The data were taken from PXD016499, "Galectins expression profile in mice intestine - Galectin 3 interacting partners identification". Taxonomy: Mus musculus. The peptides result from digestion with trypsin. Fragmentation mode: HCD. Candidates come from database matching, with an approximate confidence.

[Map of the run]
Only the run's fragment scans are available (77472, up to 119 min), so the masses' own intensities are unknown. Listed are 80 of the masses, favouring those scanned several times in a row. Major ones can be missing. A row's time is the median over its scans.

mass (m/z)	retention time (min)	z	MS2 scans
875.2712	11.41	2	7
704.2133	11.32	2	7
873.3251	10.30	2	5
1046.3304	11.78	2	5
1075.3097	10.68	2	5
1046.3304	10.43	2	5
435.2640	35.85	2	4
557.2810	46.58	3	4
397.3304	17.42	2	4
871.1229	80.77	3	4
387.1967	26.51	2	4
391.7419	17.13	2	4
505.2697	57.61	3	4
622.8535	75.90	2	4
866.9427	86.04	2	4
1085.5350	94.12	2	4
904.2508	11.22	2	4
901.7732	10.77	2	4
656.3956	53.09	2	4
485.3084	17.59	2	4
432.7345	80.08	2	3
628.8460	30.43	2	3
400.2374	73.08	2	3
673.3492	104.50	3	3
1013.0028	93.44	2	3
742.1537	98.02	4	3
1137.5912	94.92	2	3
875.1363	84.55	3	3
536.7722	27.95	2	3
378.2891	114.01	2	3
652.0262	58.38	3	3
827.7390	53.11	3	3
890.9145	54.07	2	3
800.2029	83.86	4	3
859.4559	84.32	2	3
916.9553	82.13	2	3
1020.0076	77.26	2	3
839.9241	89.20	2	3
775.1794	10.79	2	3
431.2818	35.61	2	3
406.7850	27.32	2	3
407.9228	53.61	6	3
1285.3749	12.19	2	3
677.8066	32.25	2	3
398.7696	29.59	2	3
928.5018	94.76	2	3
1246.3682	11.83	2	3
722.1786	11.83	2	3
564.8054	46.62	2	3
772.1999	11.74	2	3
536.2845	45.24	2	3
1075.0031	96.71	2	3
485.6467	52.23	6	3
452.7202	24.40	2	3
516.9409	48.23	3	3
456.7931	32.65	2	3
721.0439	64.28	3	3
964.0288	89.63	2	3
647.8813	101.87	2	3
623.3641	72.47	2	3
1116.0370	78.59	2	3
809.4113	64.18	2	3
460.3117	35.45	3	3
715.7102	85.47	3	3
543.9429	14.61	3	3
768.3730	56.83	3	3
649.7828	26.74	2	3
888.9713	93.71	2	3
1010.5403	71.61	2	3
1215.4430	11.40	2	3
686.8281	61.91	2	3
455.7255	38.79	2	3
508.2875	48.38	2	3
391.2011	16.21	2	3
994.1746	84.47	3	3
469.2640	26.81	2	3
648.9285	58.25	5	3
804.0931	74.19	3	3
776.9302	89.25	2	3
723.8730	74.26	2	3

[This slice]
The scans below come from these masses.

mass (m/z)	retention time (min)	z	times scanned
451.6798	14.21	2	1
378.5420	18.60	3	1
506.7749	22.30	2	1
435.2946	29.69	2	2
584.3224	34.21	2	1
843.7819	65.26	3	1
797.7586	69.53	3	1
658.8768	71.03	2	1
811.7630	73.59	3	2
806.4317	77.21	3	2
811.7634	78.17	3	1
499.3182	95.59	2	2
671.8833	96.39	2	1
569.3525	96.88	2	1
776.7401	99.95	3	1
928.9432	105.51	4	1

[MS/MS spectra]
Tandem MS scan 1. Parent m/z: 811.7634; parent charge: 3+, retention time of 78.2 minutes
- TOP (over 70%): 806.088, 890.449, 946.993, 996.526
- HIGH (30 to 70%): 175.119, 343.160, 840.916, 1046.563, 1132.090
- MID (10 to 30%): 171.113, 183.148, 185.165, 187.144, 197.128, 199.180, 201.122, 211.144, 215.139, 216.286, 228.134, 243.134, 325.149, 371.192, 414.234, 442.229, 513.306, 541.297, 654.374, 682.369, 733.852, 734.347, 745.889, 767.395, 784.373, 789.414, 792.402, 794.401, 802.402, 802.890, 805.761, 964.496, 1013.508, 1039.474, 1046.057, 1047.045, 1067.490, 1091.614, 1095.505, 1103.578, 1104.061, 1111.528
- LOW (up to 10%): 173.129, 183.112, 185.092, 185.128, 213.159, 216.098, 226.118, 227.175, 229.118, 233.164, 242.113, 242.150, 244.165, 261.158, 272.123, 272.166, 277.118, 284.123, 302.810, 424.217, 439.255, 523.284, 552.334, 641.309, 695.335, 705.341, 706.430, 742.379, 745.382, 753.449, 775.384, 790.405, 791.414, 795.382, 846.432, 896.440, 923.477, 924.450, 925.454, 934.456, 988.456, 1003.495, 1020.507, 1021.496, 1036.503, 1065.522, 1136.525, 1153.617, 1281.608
Ion assignments: 175.12 is y1; 1067.49 is y10; 705.34 is y12²⁺; 733.85 is y13²⁺; 784.37 is y14²⁺; 840.92 is y15²⁺; 890.45 is y16²⁺; 946.99 is y17²⁺; 996.53 is y18²⁺; 1046.06 is y19²⁺; 1103.58 is y20²⁺; 1132.09 is y21²⁺; 171.11 is b1; 228.13 is b2; 343.16 is b3; 442.23 is b4; 541.30 is b5; 654.37 is b6; 753.45 is b7; 325.15 is b3-H2O; 424.22 is b4-H2O; 523.28 is b5-H2O; 414.23 is a4; 513.31 is a5; 805.76 is precursor-H2O³⁺; 806.09 is precursor-NH3³⁺; 185.17 is internal VI-CO; 187.14 is internal LT-CO; 197.13 is internal LT-H2O; 213.16 is internal VI; 215.14 is internal LT; 216.10 is internal TN; 242.11 is internal PGS; 272.12 is internal GDV; 371.19 is internal GDVV; 734.35 is y13²⁺ 13C; 1046.56 is y19²⁺ 13C
Possible sequences:
1) [Acetyl]-KGDVVIVLTGWRPGSGFTNTMR (confidence 80%)
2) K[Acetyl]GDVVIVLTGWRPGSGFTNTMR (confidence 10%)

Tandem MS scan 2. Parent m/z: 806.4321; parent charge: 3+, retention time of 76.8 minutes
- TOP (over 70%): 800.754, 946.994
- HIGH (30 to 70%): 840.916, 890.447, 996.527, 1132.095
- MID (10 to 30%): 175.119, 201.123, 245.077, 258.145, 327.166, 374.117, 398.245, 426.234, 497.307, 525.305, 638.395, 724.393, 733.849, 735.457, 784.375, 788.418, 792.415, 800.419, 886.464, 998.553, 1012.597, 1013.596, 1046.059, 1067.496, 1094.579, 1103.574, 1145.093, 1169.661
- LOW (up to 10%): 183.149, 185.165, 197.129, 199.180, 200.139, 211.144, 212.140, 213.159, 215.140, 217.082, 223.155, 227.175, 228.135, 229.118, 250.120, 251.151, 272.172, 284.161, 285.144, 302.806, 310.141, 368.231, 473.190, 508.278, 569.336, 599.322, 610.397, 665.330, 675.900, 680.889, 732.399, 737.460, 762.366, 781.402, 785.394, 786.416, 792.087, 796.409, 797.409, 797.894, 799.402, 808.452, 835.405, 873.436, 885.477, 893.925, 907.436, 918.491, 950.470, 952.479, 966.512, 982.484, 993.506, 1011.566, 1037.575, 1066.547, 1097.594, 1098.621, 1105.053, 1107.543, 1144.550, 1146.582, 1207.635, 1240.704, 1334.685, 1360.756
Ion assignments: -
Possible sequences: no peptide assigned

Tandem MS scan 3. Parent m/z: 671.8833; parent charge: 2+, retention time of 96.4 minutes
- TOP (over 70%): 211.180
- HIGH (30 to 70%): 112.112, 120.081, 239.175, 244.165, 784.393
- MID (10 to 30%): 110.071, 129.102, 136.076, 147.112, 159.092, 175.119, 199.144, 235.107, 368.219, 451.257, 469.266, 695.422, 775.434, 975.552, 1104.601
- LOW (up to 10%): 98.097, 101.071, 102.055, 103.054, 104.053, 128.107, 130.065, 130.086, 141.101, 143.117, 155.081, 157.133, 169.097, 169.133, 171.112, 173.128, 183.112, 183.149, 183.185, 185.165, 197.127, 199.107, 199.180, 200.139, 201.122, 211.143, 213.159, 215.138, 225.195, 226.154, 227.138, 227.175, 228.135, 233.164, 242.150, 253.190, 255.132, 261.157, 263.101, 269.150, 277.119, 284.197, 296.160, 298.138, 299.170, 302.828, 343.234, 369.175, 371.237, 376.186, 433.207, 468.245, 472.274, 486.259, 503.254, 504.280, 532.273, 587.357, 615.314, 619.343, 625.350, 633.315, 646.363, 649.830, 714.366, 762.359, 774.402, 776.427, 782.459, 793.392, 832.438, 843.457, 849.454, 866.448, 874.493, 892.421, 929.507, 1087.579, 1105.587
Ion assignments: 147.11 is y1; 244.17 is y2; 343.23 is y3; 472.27 is y4; 619.34 is y5; 775.43 is y7; 874.49 is y8; 975.55 is y9; 1104.60 is y10; 239.18 is b2; 368.22 is b3; 469.27 is b4; 625.35 is b6; 129.10 is y1-H2O; 130.09 is y1-NH3; 226.15 is y2-H2O; 227.14 is y2-NH3; 1087.58 is y10-NH3; 451.26 is b4-H2O; 98.10 is a1; 211.18 is a2; 169.13 is internal VP-CO; 173.13 is internal TV-CO; 183.11 is internal TV-H2O; 197.13 is internal VP; 201.12 is internal TV; 277.12 is internal FE; 376.19 is internal VFE; 433.21 is internal GVFE; 102.06 is imm(E); 120.08 is imm(F)
Possible sequences:
1) [Delta:H(2)C(2)]-VLETVGVFEVPK (confidence 90%)

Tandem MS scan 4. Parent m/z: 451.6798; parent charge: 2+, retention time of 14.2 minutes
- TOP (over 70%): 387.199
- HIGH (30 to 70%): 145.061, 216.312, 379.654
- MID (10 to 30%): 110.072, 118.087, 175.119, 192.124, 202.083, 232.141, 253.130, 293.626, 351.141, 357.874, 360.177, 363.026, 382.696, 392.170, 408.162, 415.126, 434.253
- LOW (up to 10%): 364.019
Ion assignments: 175.12 is y1; 232.14 is y2; 392.17 is y3; 293.63 is y5²⁺; 351.14 is y6²⁺; 379.65 is y7²⁺; 408.16 is y8²⁺; 145.06 is b2; 202.08 is b3; 110.07 is imm(H)
Possible sequences:
1) SGGDGHC[Carbamidomethyl]GR (confidence 99%)

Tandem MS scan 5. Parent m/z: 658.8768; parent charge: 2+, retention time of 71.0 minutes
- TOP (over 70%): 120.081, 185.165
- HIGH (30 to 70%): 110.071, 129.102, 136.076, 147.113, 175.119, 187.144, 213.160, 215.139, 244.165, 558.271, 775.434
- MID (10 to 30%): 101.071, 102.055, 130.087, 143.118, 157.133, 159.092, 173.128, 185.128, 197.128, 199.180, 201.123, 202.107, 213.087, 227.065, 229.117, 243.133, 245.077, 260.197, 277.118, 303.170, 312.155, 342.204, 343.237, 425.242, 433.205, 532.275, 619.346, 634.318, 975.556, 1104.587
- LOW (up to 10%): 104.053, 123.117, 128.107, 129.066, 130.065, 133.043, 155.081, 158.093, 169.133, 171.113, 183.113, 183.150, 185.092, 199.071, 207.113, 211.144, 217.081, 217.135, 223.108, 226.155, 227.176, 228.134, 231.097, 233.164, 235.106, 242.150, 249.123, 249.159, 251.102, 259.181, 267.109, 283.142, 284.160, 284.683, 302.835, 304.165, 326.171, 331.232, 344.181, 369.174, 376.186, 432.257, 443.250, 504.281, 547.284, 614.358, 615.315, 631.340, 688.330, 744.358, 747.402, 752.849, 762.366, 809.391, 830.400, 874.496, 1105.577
Against scan 3, this peptide measures about 26.01 Da lighter. Recurring here: that scan's y1, y2, y3, y5, y7, y8, y9 and y10. Shifted by that mass: that scan's b2 to 213.16, b3 to 342.20, b4 to 443.25.
Ion assignments: 147.11 is y1; 244.17 is y2; 343.24 is y3; 619.35 is y5; 775.43 is y7; 874.50 is y8; 975.56 is y9; 1104.59 is y10; 213.16 is b2; 342.20 is b3; 443.25 is b4; 129.10 is y1-H2O; 130.09 is y1-NH3; 226.16 is y2-H2O; 425.24 is b4-H2O; 185.17 is a2; 304.17 is internal GVF; 326.17 is internal EVP; 344.18 is internal LET; 376.19 is internal VFE; 433.21 is internal GVFE; 102.06 is imm(E); 120.08 is imm(F)
Possible sequences:
1) VLETVGVFEVPK (confidence 99%)

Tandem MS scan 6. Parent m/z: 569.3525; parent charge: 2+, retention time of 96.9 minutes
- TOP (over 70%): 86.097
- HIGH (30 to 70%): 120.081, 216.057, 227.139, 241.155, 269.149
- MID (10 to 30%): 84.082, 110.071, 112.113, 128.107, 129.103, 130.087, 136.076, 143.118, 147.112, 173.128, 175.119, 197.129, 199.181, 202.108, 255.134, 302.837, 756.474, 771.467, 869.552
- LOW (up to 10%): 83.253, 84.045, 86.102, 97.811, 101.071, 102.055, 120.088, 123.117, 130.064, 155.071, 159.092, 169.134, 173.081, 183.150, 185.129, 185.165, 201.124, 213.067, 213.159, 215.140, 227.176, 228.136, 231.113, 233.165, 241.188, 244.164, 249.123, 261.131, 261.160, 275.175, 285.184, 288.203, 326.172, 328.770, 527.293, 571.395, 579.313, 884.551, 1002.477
Ion assignments: -
Possible sequences: unassigned

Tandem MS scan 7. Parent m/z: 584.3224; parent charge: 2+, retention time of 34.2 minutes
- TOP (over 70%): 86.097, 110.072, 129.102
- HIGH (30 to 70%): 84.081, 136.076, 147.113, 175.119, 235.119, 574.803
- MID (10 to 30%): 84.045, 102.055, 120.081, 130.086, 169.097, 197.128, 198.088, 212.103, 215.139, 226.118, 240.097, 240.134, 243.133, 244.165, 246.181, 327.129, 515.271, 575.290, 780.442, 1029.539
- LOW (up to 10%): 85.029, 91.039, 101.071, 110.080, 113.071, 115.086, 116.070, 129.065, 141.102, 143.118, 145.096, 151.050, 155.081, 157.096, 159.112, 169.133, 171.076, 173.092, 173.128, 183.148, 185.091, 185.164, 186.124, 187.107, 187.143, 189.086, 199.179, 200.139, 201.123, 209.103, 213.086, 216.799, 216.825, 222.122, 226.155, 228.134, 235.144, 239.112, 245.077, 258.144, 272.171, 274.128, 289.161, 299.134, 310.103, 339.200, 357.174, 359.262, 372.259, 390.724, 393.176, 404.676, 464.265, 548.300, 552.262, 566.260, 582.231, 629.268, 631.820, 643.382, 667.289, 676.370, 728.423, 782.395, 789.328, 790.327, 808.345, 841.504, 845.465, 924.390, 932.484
Ion assignments: 147.11 is y1; 244.17 is y2; 372.26 is y3; 728.42 is y6; 841.50 is y7; 198.09 is b2; 327.13 is b3; 129.10 is y1-H2O; 130.09 is y1-NH3; 226.16 is y2-H2O; 310.10 is b3-NH3; 113.07 is a1; 299.13 is a3; 84.05 is imm(E-H2O); 84.08 is imm(K-NH3); 86.10 is imm(L/I); 102.06 is imm(E)
Possible sequences:
1) [Delta:H(2)C(2)]-NGELENIKPK (confidence 80%)

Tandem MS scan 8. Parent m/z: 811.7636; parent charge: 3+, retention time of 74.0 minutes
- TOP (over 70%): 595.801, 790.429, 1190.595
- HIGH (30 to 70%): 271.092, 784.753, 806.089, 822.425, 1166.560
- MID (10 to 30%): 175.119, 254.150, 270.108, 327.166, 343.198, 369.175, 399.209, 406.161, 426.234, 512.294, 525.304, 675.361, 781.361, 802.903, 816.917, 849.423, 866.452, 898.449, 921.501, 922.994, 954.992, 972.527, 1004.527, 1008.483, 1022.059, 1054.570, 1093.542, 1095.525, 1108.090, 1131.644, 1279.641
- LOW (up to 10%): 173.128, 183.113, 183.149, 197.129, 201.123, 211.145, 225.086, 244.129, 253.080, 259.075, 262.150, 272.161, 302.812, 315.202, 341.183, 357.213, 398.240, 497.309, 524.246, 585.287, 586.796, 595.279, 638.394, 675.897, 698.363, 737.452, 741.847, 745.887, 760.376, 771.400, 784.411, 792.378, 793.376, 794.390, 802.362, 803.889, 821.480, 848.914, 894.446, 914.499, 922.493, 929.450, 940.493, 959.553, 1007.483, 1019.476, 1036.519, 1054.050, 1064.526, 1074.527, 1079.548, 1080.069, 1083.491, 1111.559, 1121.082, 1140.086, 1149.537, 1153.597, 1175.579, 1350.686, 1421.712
Ion assignments: 175.12 is y1; 1083.49 is y10; 741.85 is y13²⁺; 792.38 is y14²⁺; 848.91 is y15²⁺; 898.45 is y16²⁺; 954.99 is y17²⁺; 1004.53 is y18²⁺; 1054.05 is y19²⁺; 1111.56 is y20²⁺; 1140.09 is y21²⁺; 327.17 is b3; 426.23 is b4; 525.30 is b5; 638.39 is b6; 737.45 is b7; 675.90 is b12²⁺; 760.38 is y14-CH4SO²⁺; 816.92 is y15-CH4SO²⁺; 866.45 is y16-CH4SO²⁺; 922.99 is y17-CH4SO²⁺; 972.53 is y18-CH4SO²⁺; 1022.06 is y19-CH4SO²⁺; 1108.09 is y21-CH4SO²⁺; 254.15 is b5-H2O²⁺; 940.49 is b18-NH3²⁺; 1121.08 is b21-H2O²⁺; 398.24 is a4; 497.31 is a5; 790.43 is precursor-CH4SO³⁺; 806.09 is precursor-NH3³⁺; 849.42 is y15²⁺ 13C
Possible sequences:
1) [Delta:H(2)C(2)]-KGDVVIVLTGWRPGSGFTNTM[Oxidation]R (confidence 20%)
2) [Delta:H(2)C(2)]-KGDVVIVLTGWRP[Oxidation]GSGFTNTMR (confidence 15%)

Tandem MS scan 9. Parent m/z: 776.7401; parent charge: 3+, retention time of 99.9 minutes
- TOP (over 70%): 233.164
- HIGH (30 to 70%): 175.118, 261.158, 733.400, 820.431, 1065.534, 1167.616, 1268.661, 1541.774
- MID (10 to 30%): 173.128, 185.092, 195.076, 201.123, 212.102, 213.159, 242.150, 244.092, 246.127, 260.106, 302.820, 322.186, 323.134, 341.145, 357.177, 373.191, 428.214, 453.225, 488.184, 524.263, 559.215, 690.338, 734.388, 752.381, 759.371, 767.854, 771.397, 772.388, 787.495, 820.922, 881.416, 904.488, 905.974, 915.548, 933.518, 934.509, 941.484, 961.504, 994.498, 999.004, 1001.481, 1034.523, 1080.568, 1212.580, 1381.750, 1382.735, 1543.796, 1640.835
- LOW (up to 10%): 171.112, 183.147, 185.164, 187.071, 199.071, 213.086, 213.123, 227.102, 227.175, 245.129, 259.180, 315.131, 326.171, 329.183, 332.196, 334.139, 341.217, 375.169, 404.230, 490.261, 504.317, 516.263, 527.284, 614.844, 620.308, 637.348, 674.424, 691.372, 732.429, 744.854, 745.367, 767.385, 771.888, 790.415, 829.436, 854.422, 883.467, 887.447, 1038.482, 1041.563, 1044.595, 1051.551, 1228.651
Ion assignments: 175.12 is y1; 733.40 is y6; 820.43 is y7; 933.52 is y8; 1080.57 is y9; 1167.62 is y10; 1268.66 is y11; 1381.75 is y12; 691.37 is y12²⁺; 1541.77 is y13; 771.40 is y13²⁺; 1640.84 is y14; 820.92 is y14²⁺; 905.97 is y16²⁺; 941.48 is y17²⁺; 999.00 is y18²⁺; 1034.52 is y19²⁺; 261.16 is b2; 332.20 is b3; 233.16 is a2; 171.11 is internal GL; 173.13 is internal IS-CO; 185.09 is internal SP; 185.16 is internal LV-CO; 187.07 is internal AD; 201.12 is internal IS; 213.16 is internal LV; 242.15 is internal AGL; 244.09 is internal DAG; 245.13 is internal PF; 260.11 is internal VC[Carbamidomethyl]; 315.13 is internal ADAG; 334.14 is internal FAD; 341.22 is internal AGLV; 357.18 is internal DAGL; 373.19 is internal LVC[Carbamidomethyl]; 375.17 is internal C[Carbamidomethyl]IT
Possible sequences:
1) LFADAGLVC[Carbamidomethyl]ITSFISPFAKDR (confidence 99%)

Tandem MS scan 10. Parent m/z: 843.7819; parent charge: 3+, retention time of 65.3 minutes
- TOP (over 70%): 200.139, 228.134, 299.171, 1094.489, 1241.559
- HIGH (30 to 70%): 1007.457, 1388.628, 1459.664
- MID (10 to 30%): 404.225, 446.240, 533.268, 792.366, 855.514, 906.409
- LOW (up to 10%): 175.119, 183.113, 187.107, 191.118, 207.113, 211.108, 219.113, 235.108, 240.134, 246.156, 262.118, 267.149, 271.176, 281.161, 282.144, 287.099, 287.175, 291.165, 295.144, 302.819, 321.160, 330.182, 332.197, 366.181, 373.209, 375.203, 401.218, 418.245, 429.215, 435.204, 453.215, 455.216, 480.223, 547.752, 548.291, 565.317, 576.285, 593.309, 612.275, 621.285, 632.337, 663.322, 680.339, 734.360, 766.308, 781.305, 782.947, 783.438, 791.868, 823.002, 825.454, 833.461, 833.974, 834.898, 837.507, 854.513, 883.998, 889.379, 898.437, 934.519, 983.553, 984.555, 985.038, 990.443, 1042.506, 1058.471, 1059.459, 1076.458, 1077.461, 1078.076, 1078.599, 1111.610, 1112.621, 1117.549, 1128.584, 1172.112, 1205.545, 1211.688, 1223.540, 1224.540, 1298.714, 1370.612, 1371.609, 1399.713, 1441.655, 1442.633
Ion assignments: 175.12 is y1; 782.95 is y15²⁺; 833.46 is y16²⁺; 884.00 is y17²⁺; 934.52 is y18²⁺; 985.04 is y19²⁺; 1078.08 is y20²⁺; 1128.58 is y21²⁺; 1172.11 is y22²⁺; 187.11 is b2; 404.23 is y7-NH3²⁺
Possible sequences:
1) VSSTWTTTTSATGLPTLEPAPVRR (confidence 90%)
Looks chimeric with: NIAFFSTNC[Carbamidomethyl]VEGTAR, charge 2, m/z 843.90; its peaks: 228.13 is b2; 246.16 is y2; 299.17 is b3; 446.24 is b4; 533.27 is y5; 593.31 is b5; 632.34 is y6; 680.34 is b6; 792.37 is y7; 906.41 is y8; 1007.46 is y9; 1094.49 is y10; 1241.56 is y11; 1388.63 is y12; 1459.66 is y13

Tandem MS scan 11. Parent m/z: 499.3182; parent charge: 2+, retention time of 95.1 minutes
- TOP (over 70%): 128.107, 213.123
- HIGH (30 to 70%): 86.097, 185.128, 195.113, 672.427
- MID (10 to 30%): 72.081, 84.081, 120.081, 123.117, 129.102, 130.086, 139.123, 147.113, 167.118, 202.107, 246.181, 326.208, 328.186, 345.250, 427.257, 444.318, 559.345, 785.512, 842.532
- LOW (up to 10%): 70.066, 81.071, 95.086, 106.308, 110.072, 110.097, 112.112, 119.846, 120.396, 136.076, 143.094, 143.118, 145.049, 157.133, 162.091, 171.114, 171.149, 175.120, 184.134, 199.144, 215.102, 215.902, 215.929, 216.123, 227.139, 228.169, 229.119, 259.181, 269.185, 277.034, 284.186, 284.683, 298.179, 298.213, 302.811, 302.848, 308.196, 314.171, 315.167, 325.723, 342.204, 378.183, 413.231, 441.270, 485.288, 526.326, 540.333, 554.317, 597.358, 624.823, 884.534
Ion assignments: -
Possible sequences: unidentified

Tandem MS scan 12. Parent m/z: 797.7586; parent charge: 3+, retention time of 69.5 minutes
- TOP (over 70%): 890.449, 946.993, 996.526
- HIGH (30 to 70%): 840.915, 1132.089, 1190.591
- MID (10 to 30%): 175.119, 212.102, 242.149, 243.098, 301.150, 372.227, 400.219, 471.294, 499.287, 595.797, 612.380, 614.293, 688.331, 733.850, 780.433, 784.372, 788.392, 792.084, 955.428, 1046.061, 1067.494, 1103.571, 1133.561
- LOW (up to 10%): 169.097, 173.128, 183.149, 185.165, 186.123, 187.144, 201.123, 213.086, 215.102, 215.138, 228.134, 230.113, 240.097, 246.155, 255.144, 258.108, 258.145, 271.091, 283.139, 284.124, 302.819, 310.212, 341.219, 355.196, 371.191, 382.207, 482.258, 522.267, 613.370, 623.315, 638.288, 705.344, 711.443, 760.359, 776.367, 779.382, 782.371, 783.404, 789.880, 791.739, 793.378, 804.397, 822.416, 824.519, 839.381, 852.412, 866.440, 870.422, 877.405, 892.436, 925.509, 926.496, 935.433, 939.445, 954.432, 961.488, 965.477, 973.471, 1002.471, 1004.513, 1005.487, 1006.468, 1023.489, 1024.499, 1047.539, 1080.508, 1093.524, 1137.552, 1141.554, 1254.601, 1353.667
Ion assignments: 175.12 is y1; 1067.49 is y10; 705.34 is y12²⁺; 733.85 is y13²⁺; 784.37 is y14²⁺; 840.92 is y15²⁺; 890.45 is y16²⁺; 946.99 is y17²⁺; 996.53 is y18²⁺; 1046.06 is y19²⁺; 1103.57 is y20²⁺; 1132.09 is y21²⁺; 186.12 is b2; 301.15 is b3; 400.22 is b4; 499.29 is b5; 711.44 is b7; 824.52 is b8; 169.10 is b2-NH3; 283.14 is b3-H2O; 284.12 is b3-NH3; 382.21 is b4-H2O; 482.26 is b5-NH3; 372.23 is a4; 471.29 is a5; 792.08 is precursor-NH3³⁺; 187.14 is internal LT-CO; 215.10 is internal DV; 215.14 is internal LT; 371.19 is internal GDVV
Possible sequences:
1) KGDVVIVLTGWRPGSGFTNTMR (confidence 99%)

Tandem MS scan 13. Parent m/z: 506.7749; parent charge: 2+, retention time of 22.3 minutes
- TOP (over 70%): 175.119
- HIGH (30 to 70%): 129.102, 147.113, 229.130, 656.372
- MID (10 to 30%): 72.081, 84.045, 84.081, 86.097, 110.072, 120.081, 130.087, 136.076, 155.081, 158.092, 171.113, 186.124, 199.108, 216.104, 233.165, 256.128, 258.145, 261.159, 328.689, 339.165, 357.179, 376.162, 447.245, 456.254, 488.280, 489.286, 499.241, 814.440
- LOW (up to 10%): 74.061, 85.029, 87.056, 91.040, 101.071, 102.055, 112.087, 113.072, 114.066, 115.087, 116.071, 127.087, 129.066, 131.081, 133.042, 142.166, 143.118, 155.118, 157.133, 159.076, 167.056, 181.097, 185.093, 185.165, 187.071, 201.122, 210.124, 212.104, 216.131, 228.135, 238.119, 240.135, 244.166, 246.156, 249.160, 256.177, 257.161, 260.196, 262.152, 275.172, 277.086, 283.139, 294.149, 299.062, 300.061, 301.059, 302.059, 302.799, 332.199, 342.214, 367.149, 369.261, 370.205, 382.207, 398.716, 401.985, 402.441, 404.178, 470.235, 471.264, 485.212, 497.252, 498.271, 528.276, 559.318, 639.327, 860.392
Ion assignments: 147.11 is y1; 275.17 is y2; 488.28 is y5; 559.32 is y6; 656.37 is y7; 328.69 is y7²⁺; 814.44 is y9; 456.25 is y10²⁺; 199.11 is b2; 256.13 is b3; 357.18 is b4; 129.10 is y1-H2O; 130.09 is y1-NH3; 257.16 is y2-H2O; 258.15 is y2-NH3; 370.21 is y8-H2O²⁺; 398.72 is y9-H2O²⁺; 447.25 is y10-H2O²⁺; 181.10 is b2-H2O; 238.12 is b3-H2O; 339.17 is b4-H2O; 74.06 is a1; 171.11 is a2; 228.14 is a3; 283.14 is internal PAGG; 382.21 is internal PAGGV; 72.08 is imm(V); 84.05 is imm(Q-NH3); 84.08 is imm(K-NH3); 101.07 is imm(Q)
Possible sequences:
1) TPGTPAGGVQK (confidence 99%)

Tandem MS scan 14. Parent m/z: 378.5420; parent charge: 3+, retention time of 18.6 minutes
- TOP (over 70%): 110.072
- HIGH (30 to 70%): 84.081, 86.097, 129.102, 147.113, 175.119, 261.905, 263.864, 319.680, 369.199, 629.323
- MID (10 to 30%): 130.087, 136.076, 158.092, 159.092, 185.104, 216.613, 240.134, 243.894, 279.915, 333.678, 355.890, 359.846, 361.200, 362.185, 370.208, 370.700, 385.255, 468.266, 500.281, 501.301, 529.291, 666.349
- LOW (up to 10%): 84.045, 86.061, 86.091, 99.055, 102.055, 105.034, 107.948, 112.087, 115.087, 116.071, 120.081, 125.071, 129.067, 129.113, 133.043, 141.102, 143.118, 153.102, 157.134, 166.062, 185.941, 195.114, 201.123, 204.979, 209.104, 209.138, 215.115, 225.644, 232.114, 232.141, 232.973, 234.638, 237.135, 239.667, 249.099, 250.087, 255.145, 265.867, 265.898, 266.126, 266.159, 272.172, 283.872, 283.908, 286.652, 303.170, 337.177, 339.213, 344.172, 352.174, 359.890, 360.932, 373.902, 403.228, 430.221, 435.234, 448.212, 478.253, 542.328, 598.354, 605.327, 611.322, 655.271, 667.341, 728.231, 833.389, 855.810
Ion assignments: 175.12 is y1; 232.14 is y2; 369.20 is y3; 185.10 is y3²⁺; 468.27 is y4; 234.64 is y4²⁺; 605.33 is y5; 303.17 is y5²⁺; 430.22 is b3; 529.29 is b4; 666.35 is b5; 333.68 is b5²⁺; 158.09 is y1-NH3; 215.12 is y2-NH3; 352.17 is y3-NH3; 129.11 is a1; 86.10 is imm(L/I); 110.07 is imm(H); 112.09 is imm(R-NH3); 133.04 is imm(C(cam))
Possible sequences:
1) RIC[Carbamidomethyl]VHVHGR (confidence 99%)

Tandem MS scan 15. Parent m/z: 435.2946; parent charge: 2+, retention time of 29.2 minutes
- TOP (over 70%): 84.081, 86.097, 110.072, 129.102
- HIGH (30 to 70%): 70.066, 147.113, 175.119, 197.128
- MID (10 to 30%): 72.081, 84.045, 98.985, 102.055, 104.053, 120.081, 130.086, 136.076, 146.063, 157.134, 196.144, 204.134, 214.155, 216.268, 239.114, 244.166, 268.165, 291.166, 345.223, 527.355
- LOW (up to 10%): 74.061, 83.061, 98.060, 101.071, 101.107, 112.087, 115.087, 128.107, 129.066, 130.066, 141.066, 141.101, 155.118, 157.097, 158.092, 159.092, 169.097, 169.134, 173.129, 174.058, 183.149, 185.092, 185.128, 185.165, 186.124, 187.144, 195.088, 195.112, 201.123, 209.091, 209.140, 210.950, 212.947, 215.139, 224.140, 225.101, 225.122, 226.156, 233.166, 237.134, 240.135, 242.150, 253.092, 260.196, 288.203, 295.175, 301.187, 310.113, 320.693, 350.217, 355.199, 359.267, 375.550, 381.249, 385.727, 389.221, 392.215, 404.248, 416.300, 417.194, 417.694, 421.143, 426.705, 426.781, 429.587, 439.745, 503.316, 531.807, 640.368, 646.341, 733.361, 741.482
Ion assignments: 147.11 is y1; 260.20 is y2; 359.27 is y3; 527.36 is y5; 741.48 is y7; 129.10 is y1-H2O; 130.09 is y1-NH3; 101.11 is a1; 426.78 is precursor-NH3²⁺; 268.17 is internal PAV; 381.25 is internal LPAV; 70.07 is imm(P); 72.08 is imm(V); 74.06 is imm(T); 84.08 is imm(K-NH3); 86.10 is imm(L/I)
Possible sequences:
1) KTLPAVLK (confidence 95%)

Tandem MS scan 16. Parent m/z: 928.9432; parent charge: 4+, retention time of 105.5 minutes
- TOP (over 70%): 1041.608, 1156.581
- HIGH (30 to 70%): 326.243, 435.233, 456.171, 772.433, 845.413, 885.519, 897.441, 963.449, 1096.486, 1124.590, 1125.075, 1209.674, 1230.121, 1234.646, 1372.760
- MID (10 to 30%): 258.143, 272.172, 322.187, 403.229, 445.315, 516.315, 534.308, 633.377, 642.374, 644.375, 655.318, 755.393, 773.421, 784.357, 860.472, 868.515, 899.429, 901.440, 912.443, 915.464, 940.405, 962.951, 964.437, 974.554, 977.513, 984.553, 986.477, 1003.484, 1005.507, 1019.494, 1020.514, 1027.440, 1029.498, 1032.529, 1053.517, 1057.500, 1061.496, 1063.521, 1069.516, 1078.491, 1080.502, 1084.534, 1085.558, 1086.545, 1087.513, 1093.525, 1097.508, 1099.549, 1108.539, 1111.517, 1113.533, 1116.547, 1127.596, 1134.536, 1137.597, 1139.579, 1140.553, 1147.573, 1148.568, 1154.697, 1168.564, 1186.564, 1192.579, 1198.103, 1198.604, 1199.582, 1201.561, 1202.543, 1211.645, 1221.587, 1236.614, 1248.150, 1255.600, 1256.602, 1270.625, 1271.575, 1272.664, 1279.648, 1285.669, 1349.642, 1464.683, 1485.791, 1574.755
Ion assignments: 322.19 is y2; 655.32 is y5; 784.36 is y6; 897.44 is y7; 1053.52 is y9; 1168.56 is y10; 912.44 is y16²⁺; 1256.60 is y22²⁺; 1574.76 is b13; 1061.50 is y19-NH3²⁺; 963.45 is b8-H2O; 964.44 is b8-NH3
Possible sequences:
1) MLAPYYNQGYFLIEEGSKPEDVDGVLEEFGFR (confidence 90%)
Looks chimeric with: LLVFPM[Oxidation]DGSHWLSMLGVIQQLQQK, charge 3, m/z 928.82; its peaks: 326.24 is b3; 403.23 is y3; 1113.53 is b10; 1372.76 is y12

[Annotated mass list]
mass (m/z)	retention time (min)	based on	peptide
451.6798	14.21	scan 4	SGGDGHC[Carbamidomethyl]GR
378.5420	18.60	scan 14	RIC[Carbamidomethyl]VHVHGR
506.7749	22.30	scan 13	TPGTPAGGVQK
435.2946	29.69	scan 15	KTLPAVLK
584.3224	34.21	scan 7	[Delta:H(2)C(2)]-NGELENIKPK (uncertain)
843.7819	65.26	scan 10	VSSTWTTTTSATGLPTLEPAPVRR
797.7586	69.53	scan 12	KGDVVIVLTGWRPGSGFTNTMR
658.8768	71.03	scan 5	VLETVGVFEVPK
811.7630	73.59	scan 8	[Delta:H(2)C(2)]-KGDVVIVLTGWRPGSGFTNTM[Oxidation]R (only a guess)
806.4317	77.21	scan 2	unknown
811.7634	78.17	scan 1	[Acetyl]-KGDVVIVLTGWRPGSGFTNTMR (site uncertain)
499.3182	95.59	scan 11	unknown
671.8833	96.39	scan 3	[Delta:H(2)C(2)]-VLETVGVFEVPK
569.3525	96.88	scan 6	unknown
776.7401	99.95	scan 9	LFADAGLVC[Carbamidomethyl]ITSFISPFAKDR
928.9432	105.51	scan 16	MLAPYYNQGYFLIEEGSKPEDVDGVLEEFGFR